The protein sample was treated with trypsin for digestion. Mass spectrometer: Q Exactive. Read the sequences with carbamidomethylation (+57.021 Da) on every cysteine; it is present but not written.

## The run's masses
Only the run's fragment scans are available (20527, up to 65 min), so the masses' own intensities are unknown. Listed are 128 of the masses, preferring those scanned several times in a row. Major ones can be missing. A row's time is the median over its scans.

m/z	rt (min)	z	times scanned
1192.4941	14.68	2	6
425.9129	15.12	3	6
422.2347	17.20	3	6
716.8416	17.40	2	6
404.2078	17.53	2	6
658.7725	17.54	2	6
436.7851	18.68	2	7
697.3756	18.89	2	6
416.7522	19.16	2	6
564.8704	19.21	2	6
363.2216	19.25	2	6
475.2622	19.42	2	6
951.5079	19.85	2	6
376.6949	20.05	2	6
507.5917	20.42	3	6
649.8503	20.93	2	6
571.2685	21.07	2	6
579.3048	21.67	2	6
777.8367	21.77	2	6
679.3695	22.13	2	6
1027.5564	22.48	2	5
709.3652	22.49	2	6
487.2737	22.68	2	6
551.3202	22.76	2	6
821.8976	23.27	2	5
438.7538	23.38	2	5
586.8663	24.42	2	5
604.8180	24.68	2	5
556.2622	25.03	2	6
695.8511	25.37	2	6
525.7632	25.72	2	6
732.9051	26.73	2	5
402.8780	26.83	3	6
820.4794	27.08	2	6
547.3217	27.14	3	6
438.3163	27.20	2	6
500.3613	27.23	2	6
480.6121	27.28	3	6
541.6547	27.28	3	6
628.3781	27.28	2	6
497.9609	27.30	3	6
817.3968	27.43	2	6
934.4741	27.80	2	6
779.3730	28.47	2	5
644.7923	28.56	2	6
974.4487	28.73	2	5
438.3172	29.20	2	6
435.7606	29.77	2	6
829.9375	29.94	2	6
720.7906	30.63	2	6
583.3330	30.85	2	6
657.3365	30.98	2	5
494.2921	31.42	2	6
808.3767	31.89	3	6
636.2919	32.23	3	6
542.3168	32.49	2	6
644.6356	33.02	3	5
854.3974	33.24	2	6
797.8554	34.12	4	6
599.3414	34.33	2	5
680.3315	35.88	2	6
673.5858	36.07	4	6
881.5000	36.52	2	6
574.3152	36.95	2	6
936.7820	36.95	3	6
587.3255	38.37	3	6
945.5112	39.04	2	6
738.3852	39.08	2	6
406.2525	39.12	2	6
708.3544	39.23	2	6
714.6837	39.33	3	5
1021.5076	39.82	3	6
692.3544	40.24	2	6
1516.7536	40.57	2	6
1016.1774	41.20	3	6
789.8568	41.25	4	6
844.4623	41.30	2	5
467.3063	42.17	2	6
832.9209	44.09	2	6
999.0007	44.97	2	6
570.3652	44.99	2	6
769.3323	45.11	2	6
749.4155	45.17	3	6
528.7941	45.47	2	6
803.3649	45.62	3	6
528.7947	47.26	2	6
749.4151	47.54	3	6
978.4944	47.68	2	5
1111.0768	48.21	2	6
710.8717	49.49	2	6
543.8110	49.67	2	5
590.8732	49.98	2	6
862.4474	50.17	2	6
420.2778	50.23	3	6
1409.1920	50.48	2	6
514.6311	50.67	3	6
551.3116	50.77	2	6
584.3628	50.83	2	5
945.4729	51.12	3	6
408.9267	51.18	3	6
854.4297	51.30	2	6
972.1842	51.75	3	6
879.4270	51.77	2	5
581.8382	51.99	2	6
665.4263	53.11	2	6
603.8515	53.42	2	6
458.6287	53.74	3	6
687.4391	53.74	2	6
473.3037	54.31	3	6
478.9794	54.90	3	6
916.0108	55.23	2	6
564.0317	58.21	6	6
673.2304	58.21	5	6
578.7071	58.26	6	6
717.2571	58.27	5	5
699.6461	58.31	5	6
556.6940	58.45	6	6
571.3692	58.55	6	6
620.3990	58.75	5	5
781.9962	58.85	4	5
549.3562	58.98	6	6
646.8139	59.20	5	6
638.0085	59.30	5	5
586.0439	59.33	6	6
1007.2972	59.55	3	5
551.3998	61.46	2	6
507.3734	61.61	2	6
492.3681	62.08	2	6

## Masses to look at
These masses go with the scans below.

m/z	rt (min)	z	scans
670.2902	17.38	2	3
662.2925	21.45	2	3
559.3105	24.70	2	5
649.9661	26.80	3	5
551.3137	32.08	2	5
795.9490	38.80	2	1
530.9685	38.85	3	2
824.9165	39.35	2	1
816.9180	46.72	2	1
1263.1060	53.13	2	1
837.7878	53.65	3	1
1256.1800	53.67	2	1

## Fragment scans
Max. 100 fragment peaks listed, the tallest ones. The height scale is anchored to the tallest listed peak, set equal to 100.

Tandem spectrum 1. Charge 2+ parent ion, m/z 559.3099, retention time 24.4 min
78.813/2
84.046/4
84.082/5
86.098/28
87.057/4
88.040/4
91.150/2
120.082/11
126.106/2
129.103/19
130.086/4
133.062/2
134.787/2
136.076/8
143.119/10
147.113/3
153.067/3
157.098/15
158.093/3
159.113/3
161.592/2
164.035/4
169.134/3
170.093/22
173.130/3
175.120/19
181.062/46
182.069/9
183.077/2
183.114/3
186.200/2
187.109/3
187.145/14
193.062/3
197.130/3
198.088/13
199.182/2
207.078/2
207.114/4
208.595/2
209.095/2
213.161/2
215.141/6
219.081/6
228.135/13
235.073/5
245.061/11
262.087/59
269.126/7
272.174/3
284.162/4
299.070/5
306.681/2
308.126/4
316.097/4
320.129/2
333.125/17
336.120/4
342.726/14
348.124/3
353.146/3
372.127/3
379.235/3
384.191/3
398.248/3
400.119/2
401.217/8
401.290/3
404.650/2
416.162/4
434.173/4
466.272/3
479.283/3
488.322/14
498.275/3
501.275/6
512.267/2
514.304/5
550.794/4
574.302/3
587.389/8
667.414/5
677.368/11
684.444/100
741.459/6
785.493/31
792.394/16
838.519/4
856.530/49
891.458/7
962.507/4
Fragment assignments:
- y1, 175.120
- y3, 401.290
- y4, 488.322
- y5, 587.389
- y6, 684.444
- y6^2, 342.726
- y7, 785.493
- y8, 856.530
- b2, 262.087
- b3, 333.125
- b4, 434.173
- y1-NH3, 158.093
- y6-NH3, 667.414
- y8-H2O, 838.519
- b2-CH4SO, 198.088
- b2-NH3, 245.061
- b3-CH4SO, 269.126
- b3-NH3, 316.097
- b4-H2O, 416.162
- a1, 87.057
- precursor-NH3^2, 550.794
- VS-CO internal, 159.113
- PV-CO internal, 169.134
- VS internal, 187.109
- PV internal, 197.130
- M[Oxidation]A internal, 219.081
- PVS internal, 284.162
- M[Oxidation]AT internal, 320.129
- imm L/I, 86.098
Call: NM[Oxidation]ATPVSILR - 99%

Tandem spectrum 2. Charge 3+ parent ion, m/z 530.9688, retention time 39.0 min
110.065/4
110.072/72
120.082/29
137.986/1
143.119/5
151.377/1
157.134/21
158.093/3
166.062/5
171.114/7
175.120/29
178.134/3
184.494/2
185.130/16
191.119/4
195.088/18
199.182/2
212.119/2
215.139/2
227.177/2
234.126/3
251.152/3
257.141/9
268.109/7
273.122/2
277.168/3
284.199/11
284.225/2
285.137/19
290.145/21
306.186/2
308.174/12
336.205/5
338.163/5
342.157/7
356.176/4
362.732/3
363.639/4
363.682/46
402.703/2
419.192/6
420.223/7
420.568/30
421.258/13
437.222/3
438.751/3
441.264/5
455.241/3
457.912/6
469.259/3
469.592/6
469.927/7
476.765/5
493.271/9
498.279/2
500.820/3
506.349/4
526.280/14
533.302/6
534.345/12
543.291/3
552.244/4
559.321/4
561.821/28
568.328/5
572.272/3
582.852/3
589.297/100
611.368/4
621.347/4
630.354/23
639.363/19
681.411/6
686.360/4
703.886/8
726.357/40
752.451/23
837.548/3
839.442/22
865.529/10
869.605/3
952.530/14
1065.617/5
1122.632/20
Fragment assignments:
- y1, 175.120
- y2, 290.145
- y3, 419.192
- y5, 589.297
- y6, 726.357
- y6^2, 363.682
- y7, 839.442
- y7^2, 420.223
- y8, 952.530
- y8^2, 476.765
- y9, 1065.617
- y9^2, 533.302
- y10, 1122.632
- y10^2, 561.821
- y11^2, 630.354
- y11^3, 420.568
- y12^2, 703.886
- y12^3, 469.592
- y13^3, 493.271
- b2, 185.130
- b4, 469.259
- b5, 526.280
- b6, 639.363
- b7, 752.451
- b8, 865.529
- y1-NH3, 158.093
- y2-NH3, 273.122
- y5-NH3, 572.272
- b6-H2O, 621.347
- a2, 157.134
- a4, 441.264
- a6, 611.368
- GI-CO internal, 143.119
- GI internal, 171.114
- HG internal, 195.088
- IL-CO internal, 199.182
- IL internal, 227.177
- LH internal, 251.152
- FH-CO internal, 257.141
- GIL internal, 284.199
- FH internal, 285.137
- HGI internal, 308.174
- FHG internal, 342.157
- AFH internal, 356.176
- HGIL internal, 421.258
- FHGI internal, 455.241
- imm H, 110.072
- imm F, 120.082
- y12^3 M+1, 469.927
Call: LAFHGILLHGLEDR - 99%

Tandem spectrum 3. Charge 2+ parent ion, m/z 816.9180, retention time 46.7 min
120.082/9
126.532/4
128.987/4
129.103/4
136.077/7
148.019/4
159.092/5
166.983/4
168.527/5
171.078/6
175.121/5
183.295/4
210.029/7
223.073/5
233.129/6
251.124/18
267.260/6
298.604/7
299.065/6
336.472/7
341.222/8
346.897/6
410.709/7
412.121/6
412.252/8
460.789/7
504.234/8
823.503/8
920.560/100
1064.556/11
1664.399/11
Fragment assignments:
- y1, 175.121
- y7, 823.503
- y7^2, 412.252
- y8, 920.560
- y8^2, 460.789
- a2, 251.124
- imm F, 120.082
Call: MFTSMDPPPVELIR - 60%

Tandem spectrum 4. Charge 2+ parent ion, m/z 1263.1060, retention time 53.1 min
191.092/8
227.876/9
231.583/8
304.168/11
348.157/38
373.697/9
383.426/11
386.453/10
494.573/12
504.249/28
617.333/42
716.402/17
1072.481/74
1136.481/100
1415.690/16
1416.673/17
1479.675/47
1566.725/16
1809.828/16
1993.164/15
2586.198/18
Fragment assignments:
- y9, 1136.481
- y12, 1479.675
- b3, 304.168
- b5, 504.249
- b6, 617.333
- b7, 716.402
- y9-CH4SO, 1072.481
- FEA internal, 348.157
Call: GVFEAIVDQSPFVPEETM[Oxidation]EEQK - 90%

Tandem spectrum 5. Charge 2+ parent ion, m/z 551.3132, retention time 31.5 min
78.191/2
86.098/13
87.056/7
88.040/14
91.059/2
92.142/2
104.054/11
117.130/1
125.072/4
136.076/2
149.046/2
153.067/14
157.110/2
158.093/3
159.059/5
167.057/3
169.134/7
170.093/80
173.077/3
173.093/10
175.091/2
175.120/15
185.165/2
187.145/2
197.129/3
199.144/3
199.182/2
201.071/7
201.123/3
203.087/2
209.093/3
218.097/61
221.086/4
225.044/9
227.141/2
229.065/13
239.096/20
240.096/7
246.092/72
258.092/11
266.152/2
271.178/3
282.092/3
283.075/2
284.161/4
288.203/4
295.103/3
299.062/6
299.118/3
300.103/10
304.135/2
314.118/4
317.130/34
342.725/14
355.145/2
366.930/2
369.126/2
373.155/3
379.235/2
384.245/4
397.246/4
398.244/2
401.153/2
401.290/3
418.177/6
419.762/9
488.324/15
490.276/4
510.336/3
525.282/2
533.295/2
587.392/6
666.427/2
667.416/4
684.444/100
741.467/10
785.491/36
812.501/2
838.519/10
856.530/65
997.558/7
Compared with scan 1, the neutral mass is about 15.99 Da lighter. Recurring here: that scan's y1, y3, y4, y5, y6, y6^2, y7 and y8. Moved by the same mass: scan 1's b2 to 246.092, b3 to 317.130, b4 to 418.177.
Fragment assignments:
- y1, 175.120
- y2, 288.203
- y3, 401.290
- y4, 488.324
- y5, 587.392
- y6, 684.444
- y6^2, 342.725
- y7, 785.491
- y8, 856.530
- b2, 246.092
- b3, 317.130
- b4, 418.177
- y1-H2O, 157.110
- y1-NH3, 158.093
- y2-NH3, 271.178
- y6-H2O, 666.427
- y6-NH3, 667.416
- y7-H2O^2, 384.245
- y8-H2O, 838.519
- y8-H2O^2, 419.762
- b2-NH3, 229.065
- b3-H2O, 299.118
- b3-NH3, 300.103
- b4-NH3, 401.153
- a1, 87.056
- a2, 218.097
- PV-CO internal, 169.134
- AT internal, 173.093
- MA-CO internal, 175.091
- PV internal, 197.129
- SI internal, 201.123
- MA internal, 203.087
- PVS-H2O internal, 266.152
- PVS internal, 284.161
- MAT internal, 304.135
- PVSI internal, 397.246
- imm L/I, 86.098
- imm M, 104.054
Call: NMATPVSILR - 99%

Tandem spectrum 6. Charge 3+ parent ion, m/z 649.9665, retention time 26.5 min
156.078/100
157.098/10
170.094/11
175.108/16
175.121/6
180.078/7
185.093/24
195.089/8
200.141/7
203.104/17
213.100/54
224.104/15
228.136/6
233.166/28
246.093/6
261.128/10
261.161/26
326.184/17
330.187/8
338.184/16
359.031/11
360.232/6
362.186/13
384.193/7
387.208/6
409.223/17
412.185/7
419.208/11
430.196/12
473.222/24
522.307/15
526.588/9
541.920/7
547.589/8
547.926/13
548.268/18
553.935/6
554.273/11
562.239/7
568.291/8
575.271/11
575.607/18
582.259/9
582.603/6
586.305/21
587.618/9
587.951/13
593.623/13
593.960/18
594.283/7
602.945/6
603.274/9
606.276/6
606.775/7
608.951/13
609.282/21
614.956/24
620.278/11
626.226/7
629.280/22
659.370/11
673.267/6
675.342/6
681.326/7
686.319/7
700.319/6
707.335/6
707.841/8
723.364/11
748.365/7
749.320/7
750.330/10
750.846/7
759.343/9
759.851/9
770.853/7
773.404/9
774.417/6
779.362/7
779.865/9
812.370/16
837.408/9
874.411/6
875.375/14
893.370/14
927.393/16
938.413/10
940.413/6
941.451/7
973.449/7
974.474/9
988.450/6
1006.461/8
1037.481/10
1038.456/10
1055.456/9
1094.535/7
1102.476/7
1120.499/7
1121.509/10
Fragment assignments: nothing assigned
Call: unknown

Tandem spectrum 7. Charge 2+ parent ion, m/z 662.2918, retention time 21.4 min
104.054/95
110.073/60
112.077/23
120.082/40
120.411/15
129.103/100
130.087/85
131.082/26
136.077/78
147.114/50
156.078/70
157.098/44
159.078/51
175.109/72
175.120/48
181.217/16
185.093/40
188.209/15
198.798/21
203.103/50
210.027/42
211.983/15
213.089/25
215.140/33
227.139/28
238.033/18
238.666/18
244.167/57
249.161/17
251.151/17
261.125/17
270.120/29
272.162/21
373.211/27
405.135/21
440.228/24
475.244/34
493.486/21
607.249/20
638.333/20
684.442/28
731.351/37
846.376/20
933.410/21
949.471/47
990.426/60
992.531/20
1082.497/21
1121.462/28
Fragment assignments:
- y1, 156.078
- y2, 270.120
- y4, 440.228
- y7, 731.351
- y8, 846.376
- y9, 933.410
- y10, 990.426
- y11, 1121.462
- b2, 203.103
- b2-H2O, 185.093
- a2, 175.109
- imm M, 104.054
- imm H, 110.073
- imm F, 120.082
Call: TTMGSDGFSGLNH - 99%

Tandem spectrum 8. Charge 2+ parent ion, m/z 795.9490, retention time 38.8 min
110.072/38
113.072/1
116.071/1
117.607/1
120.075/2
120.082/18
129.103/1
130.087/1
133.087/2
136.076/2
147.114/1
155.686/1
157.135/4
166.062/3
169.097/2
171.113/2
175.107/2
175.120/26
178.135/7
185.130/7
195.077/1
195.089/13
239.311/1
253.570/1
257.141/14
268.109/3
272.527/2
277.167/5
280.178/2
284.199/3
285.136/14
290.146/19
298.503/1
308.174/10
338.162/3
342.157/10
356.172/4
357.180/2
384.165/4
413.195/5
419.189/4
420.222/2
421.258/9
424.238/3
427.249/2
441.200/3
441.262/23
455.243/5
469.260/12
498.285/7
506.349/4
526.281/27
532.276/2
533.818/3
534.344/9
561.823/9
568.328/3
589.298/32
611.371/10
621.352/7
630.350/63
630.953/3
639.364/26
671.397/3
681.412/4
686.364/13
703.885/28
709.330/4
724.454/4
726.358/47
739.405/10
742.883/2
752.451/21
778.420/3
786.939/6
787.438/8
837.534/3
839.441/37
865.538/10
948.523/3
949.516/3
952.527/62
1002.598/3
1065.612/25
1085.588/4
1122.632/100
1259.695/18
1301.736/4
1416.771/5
Same neutral mass as scan 2, in a different charge state and at about the same time. Shared peaks include scan 2's y7, y7^2, y8, y9, y10, y10^2, y11^2 and y12^2.
Fragment assignments:
- y1, 175.120
- y2, 290.146
- y3, 419.189
- y4, 532.276
- y5, 589.298
- y6, 726.358
- y7, 839.441
- y7^2, 420.222
- y8, 952.527
- y9, 1065.612
- y10, 1122.632
- y10^2, 561.823
- y11, 1259.695
- y11^2, 630.350
- y12^2, 703.885
- y13^2, 739.405
- b2, 185.130
- b4, 469.260
- b5, 526.281
- b6, 639.364
- b7, 752.451
- b8, 865.538
- b9, 1002.598
- b12, 1301.736
- b13, 1416.771
- y6-NH3, 709.330
- b6-H2O, 621.352
- a2, 157.135
- a4, 441.262
- a5, 498.285
- a6, 611.371
- a7, 724.454
- a8, 837.534
- precursor-H2O^2, 786.939
- precursor-NH3^2, 787.438
- GI internal, 171.113
- HG internal, 195.089
- FH-CO internal, 257.141
- GIL internal, 284.199
- FH internal, 285.136
- HGI internal, 308.174
- FHG internal, 342.157
- AFH internal, 356.172
- AFHG internal, 413.195
- HGIL internal, 421.258
- FHGI internal, 455.243
- imm H, 110.072
- imm F, 120.082
Call: LAFHGILLHGLEDR - 99%

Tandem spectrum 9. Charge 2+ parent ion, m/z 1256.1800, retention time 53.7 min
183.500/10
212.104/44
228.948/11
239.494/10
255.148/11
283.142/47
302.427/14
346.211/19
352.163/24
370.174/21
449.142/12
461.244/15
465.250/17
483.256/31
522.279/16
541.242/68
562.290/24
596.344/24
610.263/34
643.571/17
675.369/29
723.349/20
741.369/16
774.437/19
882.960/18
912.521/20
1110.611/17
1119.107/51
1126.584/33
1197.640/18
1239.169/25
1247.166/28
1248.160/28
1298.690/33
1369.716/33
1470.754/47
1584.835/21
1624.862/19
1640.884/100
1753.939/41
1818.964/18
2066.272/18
Fragment assignments:
- y3, 346.211
- y4, 461.244
- y5, 562.290
- y6, 675.369
- y7, 774.437
- y10, 1126.584
- y11, 1197.640
- y12, 1298.690
- y13, 1369.716
- y14, 1470.754
- y16, 1640.884
- y17, 1753.939
- b22^2, 1119.107
- b5-NH3, 541.242
- b7-NH3, 741.369
- b18-H2O, 1818.964
- precursor-H2O^2, 1247.166
- PN internal, 212.104
- PNA internal, 283.142
- PNAS internal, 370.174
- PNASL internal, 483.256
- PNASLI internal, 596.344
Call: QFPNASLIGLTATATNHVLTDAQK - 99%

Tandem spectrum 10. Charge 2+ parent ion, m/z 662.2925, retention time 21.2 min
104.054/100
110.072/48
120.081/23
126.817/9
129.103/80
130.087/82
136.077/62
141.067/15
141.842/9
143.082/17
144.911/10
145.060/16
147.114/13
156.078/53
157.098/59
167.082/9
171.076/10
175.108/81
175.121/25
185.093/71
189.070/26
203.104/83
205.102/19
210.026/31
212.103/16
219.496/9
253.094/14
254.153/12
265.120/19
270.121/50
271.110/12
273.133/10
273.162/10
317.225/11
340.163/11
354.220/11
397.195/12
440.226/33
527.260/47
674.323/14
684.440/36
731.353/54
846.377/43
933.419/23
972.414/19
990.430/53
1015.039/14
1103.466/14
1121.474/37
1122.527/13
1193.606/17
The same precursor as scan 7 and at about the same time. Recurring here: scan 7's y1, y2, y4, y7, y8, y9, y10 and y11.
Fragment assignments:
- y1, 156.078
- y2, 270.121
- y4, 440.226
- y5, 527.260
- y6, 674.323
- y7, 731.353
- y8, 846.377
- y9, 933.419
- y10, 990.430
- y11, 1121.474
- b2, 203.104
- y2-NH3, 253.094
- y10-H2O, 972.414
- y11-H2O, 1103.466
- b2-H2O, 185.093
- a2, 175.108
- GS internal, 145.060
- MG internal, 189.070
- imm M, 104.054
- imm H, 110.072
- imm F, 120.081
Call: TTMGSDGFSGLNH - 99%

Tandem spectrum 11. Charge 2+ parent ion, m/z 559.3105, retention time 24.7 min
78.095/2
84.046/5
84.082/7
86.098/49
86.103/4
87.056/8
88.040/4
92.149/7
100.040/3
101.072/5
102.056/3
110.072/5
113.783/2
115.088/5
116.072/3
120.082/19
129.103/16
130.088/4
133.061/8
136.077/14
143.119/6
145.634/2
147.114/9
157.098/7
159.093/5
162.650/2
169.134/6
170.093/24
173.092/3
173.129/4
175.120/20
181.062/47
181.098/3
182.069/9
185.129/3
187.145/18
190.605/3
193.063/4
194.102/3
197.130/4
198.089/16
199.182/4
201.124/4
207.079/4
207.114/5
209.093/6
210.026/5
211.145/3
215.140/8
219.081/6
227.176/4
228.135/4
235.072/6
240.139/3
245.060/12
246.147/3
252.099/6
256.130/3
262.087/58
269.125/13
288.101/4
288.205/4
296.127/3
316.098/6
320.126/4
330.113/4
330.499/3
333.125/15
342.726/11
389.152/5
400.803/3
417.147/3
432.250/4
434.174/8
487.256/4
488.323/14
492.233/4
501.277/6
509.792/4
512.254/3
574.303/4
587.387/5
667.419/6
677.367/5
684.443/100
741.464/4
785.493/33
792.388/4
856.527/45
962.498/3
The same precursor as scan 1 and at about the same time. Recurring here: that scan's b4, y1, y4, y5, y6, y6^2, y7 and y8.
Fragment assignments:
- y1, 175.120
- y2, 288.205
- y4, 488.323
- y5, 587.387
- y6, 684.443
- y6^2, 342.726
- y7, 785.493
- y8, 856.527
- b2, 262.087
- b3, 333.125
- b4, 434.174
- y6-NH3, 667.419
- b2-CH4SO, 198.089
- b2-NH3, 245.060
- b3-CH4SO, 269.125
- b3-NH3, 316.098
- b4-NH3, 417.147
- a1, 87.056
- PV-CO internal, 169.134
- AT internal, 173.092
- SI-CO internal, 173.129
- PV internal, 197.130
- IL-CO internal, 199.182
- SI internal, 201.124
- M[Oxidation]A internal, 219.081
- IL internal, 227.176
- imm L/I, 86.098
Call: NM[Oxidation]ATPVSILR - 99%

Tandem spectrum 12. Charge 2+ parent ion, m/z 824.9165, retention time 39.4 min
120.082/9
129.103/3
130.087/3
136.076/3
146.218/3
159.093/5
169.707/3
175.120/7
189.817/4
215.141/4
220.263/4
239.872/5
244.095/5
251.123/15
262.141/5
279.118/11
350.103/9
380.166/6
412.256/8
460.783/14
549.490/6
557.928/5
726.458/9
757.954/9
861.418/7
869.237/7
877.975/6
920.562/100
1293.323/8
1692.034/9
Fragment assignments:
- y1, 175.120
- y6, 726.458
- y7^2, 412.256
- y8, 920.562
- y8^2, 460.783
- b2, 279.118
- b3, 380.166
- a2, 251.123
- SM[Oxidation]D internal, 350.103
- imm F, 120.082
Call: MFTSM[Oxidation]DPPPVELIR - 90%

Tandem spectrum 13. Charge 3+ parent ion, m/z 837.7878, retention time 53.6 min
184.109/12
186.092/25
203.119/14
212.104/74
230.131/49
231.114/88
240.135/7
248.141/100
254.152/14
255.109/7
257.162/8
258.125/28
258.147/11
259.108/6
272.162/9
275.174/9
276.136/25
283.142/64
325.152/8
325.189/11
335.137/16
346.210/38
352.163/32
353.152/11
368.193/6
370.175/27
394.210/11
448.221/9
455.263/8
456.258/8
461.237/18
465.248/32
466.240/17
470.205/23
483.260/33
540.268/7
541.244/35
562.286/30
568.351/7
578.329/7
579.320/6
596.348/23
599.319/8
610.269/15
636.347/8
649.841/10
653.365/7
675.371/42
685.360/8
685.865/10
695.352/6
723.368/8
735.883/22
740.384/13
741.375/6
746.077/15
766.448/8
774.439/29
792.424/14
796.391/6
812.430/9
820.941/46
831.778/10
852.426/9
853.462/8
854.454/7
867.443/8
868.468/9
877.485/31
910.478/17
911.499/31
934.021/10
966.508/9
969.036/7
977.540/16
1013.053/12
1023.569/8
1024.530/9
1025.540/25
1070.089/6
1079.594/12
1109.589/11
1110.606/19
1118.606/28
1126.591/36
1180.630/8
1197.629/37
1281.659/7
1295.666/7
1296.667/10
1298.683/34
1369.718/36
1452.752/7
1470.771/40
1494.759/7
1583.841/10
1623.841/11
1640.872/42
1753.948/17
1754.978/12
Same neutral mass as scan 9, at another charge and at about the same time. Shared peaks include scan 9's y7, y10, y11, y12, y13, y14, y16 and y17.
Fragment assignments:
- y2, 275.174
- y3, 346.210
- y4, 461.237
- y5, 562.286
- y6, 675.371
- y7, 774.439
- y8, 911.499
- y8^2, 456.258
- y9, 1025.540
- y10, 1126.591
- y11, 1197.629
- y11^2, 599.319
- y12, 1298.683
- y12^2, 649.841
- y13, 1369.718
- y13^2, 685.360
- y14, 1470.771
- y14^2, 735.883
- y15, 1583.841
- y15^2, 792.424
- y16, 1640.872
- y16^2, 820.941
- y17, 1753.948
- y17^2, 877.485
- y18^2, 934.021
- y19^2, 977.540
- y20^2, 1013.053
- y21^2, 1070.089
- y22^2, 1118.606
- y22^3, 746.077
- b2, 276.136
- y2-H2O, 257.162
- y2-NH3, 258.147
- y12-NH3, 1281.659
- y14-H2O, 1452.752
- y16-NH3, 1623.841
- y16-NH3^2, 812.430
- y17-H2O^2, 868.468
- y19-NH3^2, 969.036
- y22-H2O^2, 1109.589
- b2-H2O, 258.125
- b2-NH3, 259.108
- b4-NH3, 470.205
- b5-NH3, 541.244
- b7-H2O, 740.384
- b8-H2O, 853.462
- b8-NH3, 854.454
- b9-H2O, 910.478
- b10-H2O, 1023.569
- a2, 248.141
- precursor-H2O^3, 831.778
- PN-CO internal, 184.109
- PN internal, 212.104
- ASL-H2O internal, 254.152
- ASL internal, 272.162
- PNA internal, 283.142
- PNAS internal, 370.175
- PNASL internal, 483.260
- PNASLI internal, 596.348
- y13^2 M+1, 685.865
Call: QFPNASLIGLTATATNHVLTDAQK - 99%

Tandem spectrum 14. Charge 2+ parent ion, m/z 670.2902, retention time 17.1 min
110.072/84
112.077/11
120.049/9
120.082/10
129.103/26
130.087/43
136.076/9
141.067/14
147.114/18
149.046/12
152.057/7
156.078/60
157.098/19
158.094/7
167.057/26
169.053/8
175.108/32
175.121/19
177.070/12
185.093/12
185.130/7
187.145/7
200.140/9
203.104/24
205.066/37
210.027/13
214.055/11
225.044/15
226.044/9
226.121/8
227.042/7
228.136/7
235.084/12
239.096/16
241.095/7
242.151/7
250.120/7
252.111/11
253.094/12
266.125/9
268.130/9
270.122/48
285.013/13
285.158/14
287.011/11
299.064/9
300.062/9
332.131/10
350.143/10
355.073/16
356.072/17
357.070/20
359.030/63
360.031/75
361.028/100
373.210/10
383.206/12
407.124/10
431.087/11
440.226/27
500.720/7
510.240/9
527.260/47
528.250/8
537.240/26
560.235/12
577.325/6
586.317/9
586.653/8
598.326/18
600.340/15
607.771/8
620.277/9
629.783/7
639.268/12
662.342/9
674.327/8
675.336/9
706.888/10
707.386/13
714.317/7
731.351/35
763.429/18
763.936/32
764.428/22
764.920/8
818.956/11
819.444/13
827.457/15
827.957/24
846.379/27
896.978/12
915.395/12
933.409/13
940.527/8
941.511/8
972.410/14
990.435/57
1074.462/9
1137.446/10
Against scan 10, the neutral mass is about 16.00 Da heavier. Shared peaks include that scan's y2, y4, y5, y6, y7, y8, y9 and y10.
Fragment assignments:
- y1, 156.078
- y2, 270.122
- y3, 383.206
- y4, 440.226
- y5, 527.260
- y6, 674.327
- y7, 731.351
- y8, 846.379
- y9, 933.409
- y10, 990.435
- b2, 203.104
- b3, 350.143
- y2-H2O, 252.111
- y2-NH3, 253.094
- y5-NH3, 510.240
- y7-NH3, 714.317
- y9-H2O, 915.395
- y10-H2O, 972.410
- y11-H2O^2, 560.235
- b2-H2O, 185.093
- b3-H2O, 332.131
- a2, 175.108
- GLN internal, 285.158
- M[Oxidation]GSD internal, 407.124
- imm H, 110.072
- imm F, 120.082
Call: TTM[Oxidation]GSDGFSGLNH - 99%

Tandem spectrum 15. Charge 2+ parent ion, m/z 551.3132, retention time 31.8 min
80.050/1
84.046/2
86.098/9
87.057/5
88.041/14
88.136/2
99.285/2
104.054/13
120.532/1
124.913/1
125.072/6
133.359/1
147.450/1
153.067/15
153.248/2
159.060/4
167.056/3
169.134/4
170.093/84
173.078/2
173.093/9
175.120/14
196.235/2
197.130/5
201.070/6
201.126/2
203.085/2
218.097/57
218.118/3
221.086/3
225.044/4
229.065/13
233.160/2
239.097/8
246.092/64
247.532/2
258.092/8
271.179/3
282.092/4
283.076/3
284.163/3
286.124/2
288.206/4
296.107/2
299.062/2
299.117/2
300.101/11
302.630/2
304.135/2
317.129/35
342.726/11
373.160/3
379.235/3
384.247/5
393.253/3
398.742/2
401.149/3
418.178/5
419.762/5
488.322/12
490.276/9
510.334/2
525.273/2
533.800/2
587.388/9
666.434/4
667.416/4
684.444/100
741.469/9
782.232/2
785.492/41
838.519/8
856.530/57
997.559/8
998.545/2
The same precursor as scan 5 and at about the same time. The peaks in common include that scan's y1, y2, y4, y5, y6, y6^2, y7 and y8.
Fragment assignments:
- y1, 175.120
- y2, 288.206
- y4, 488.322
- y5, 587.388
- y6, 684.444
- y6^2, 342.726
- y7, 785.492
- y7^2, 393.253
- y8, 856.530
- b2, 246.092
- b3, 317.129
- b4, 418.178
- y2-NH3, 271.179
- y6-H2O, 666.434
- y6-NH3, 667.416
- y7-H2O^2, 384.247
- y8-H2O, 838.519
- y8-H2O^2, 419.762
- b2-NH3, 229.065
- b3-H2O, 299.117
- b3-NH3, 300.101
- b4-NH3, 401.149
- a1, 87.057
- a2, 218.097
- PV-CO internal, 169.134
- AT internal, 173.093
- PV internal, 197.130
- SI internal, 201.126
- MA internal, 203.085
- PVS internal, 284.163
- MAT-H2O internal, 286.124
- MAT internal, 304.135
- PVSIL internal, 510.334
- imm L/I, 86.098
- imm M, 104.054
Call: NMATPVSILR - 99%

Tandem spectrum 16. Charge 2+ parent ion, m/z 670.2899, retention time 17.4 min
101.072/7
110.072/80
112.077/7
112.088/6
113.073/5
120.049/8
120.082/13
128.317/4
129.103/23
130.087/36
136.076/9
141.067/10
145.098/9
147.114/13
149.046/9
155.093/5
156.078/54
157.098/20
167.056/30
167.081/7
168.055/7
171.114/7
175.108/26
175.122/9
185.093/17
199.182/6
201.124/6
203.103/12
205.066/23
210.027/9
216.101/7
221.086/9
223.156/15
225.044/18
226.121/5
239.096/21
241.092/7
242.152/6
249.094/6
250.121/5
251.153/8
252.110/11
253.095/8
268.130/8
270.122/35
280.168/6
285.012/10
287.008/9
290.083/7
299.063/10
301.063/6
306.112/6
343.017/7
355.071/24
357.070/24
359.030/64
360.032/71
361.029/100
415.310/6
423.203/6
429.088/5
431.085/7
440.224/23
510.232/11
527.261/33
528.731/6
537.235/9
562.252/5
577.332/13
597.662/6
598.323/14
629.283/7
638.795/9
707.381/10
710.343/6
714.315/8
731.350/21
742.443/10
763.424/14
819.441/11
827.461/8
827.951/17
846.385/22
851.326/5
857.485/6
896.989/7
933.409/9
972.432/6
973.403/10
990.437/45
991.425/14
Same precursor as scan 14 and at about the same time. Recurring here: that scan's y1, y2, y4, y5, y7, y8, y9 and y10.
Fragment assignments:
- y1, 156.078
- y2, 270.122
- y4, 440.224
- y5, 527.261
- y7, 731.350
- y8, 846.385
- y9, 933.409
- y10, 990.437
- b2, 203.103
- y2-H2O, 252.110
- y2-NH3, 253.095
- y4-NH3, 423.203
- y5-NH3, 510.232
- y7-NH3, 714.315
- y10-H2O, 972.432
- y10-NH3, 973.403
- b2-H2O, 185.093
- a2, 175.108
- TM[Oxidation]G internal, 306.112
- imm H, 110.072
- imm F, 120.082
Call: TTM[Oxidation]GSDGFSGLNH - 99%

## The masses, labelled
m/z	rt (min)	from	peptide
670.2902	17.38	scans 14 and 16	TTM[Oxidation]GSDGFSGLNH
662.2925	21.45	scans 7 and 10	TTMGSDGFSGLNH
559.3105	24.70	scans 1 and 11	NM[Oxidation]ATPVSILR
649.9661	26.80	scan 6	unknown
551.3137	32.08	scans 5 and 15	NMATPVSILR
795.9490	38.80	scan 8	LAFHGILLHGLEDR
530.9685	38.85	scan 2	LAFHGILLHGLEDR
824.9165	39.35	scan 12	MFTSM[Oxidation]DPPPVELIR
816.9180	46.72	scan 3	MFTSMDPPPVELIR (uncertain)
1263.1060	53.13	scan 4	GVFEAIVDQSPFVPEETM[Oxidation]EEQK
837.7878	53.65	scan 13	QFPNASLIGLTATATNHVLTDAQK
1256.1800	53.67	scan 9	QFPNASLIGLTATATNHVLTDAQK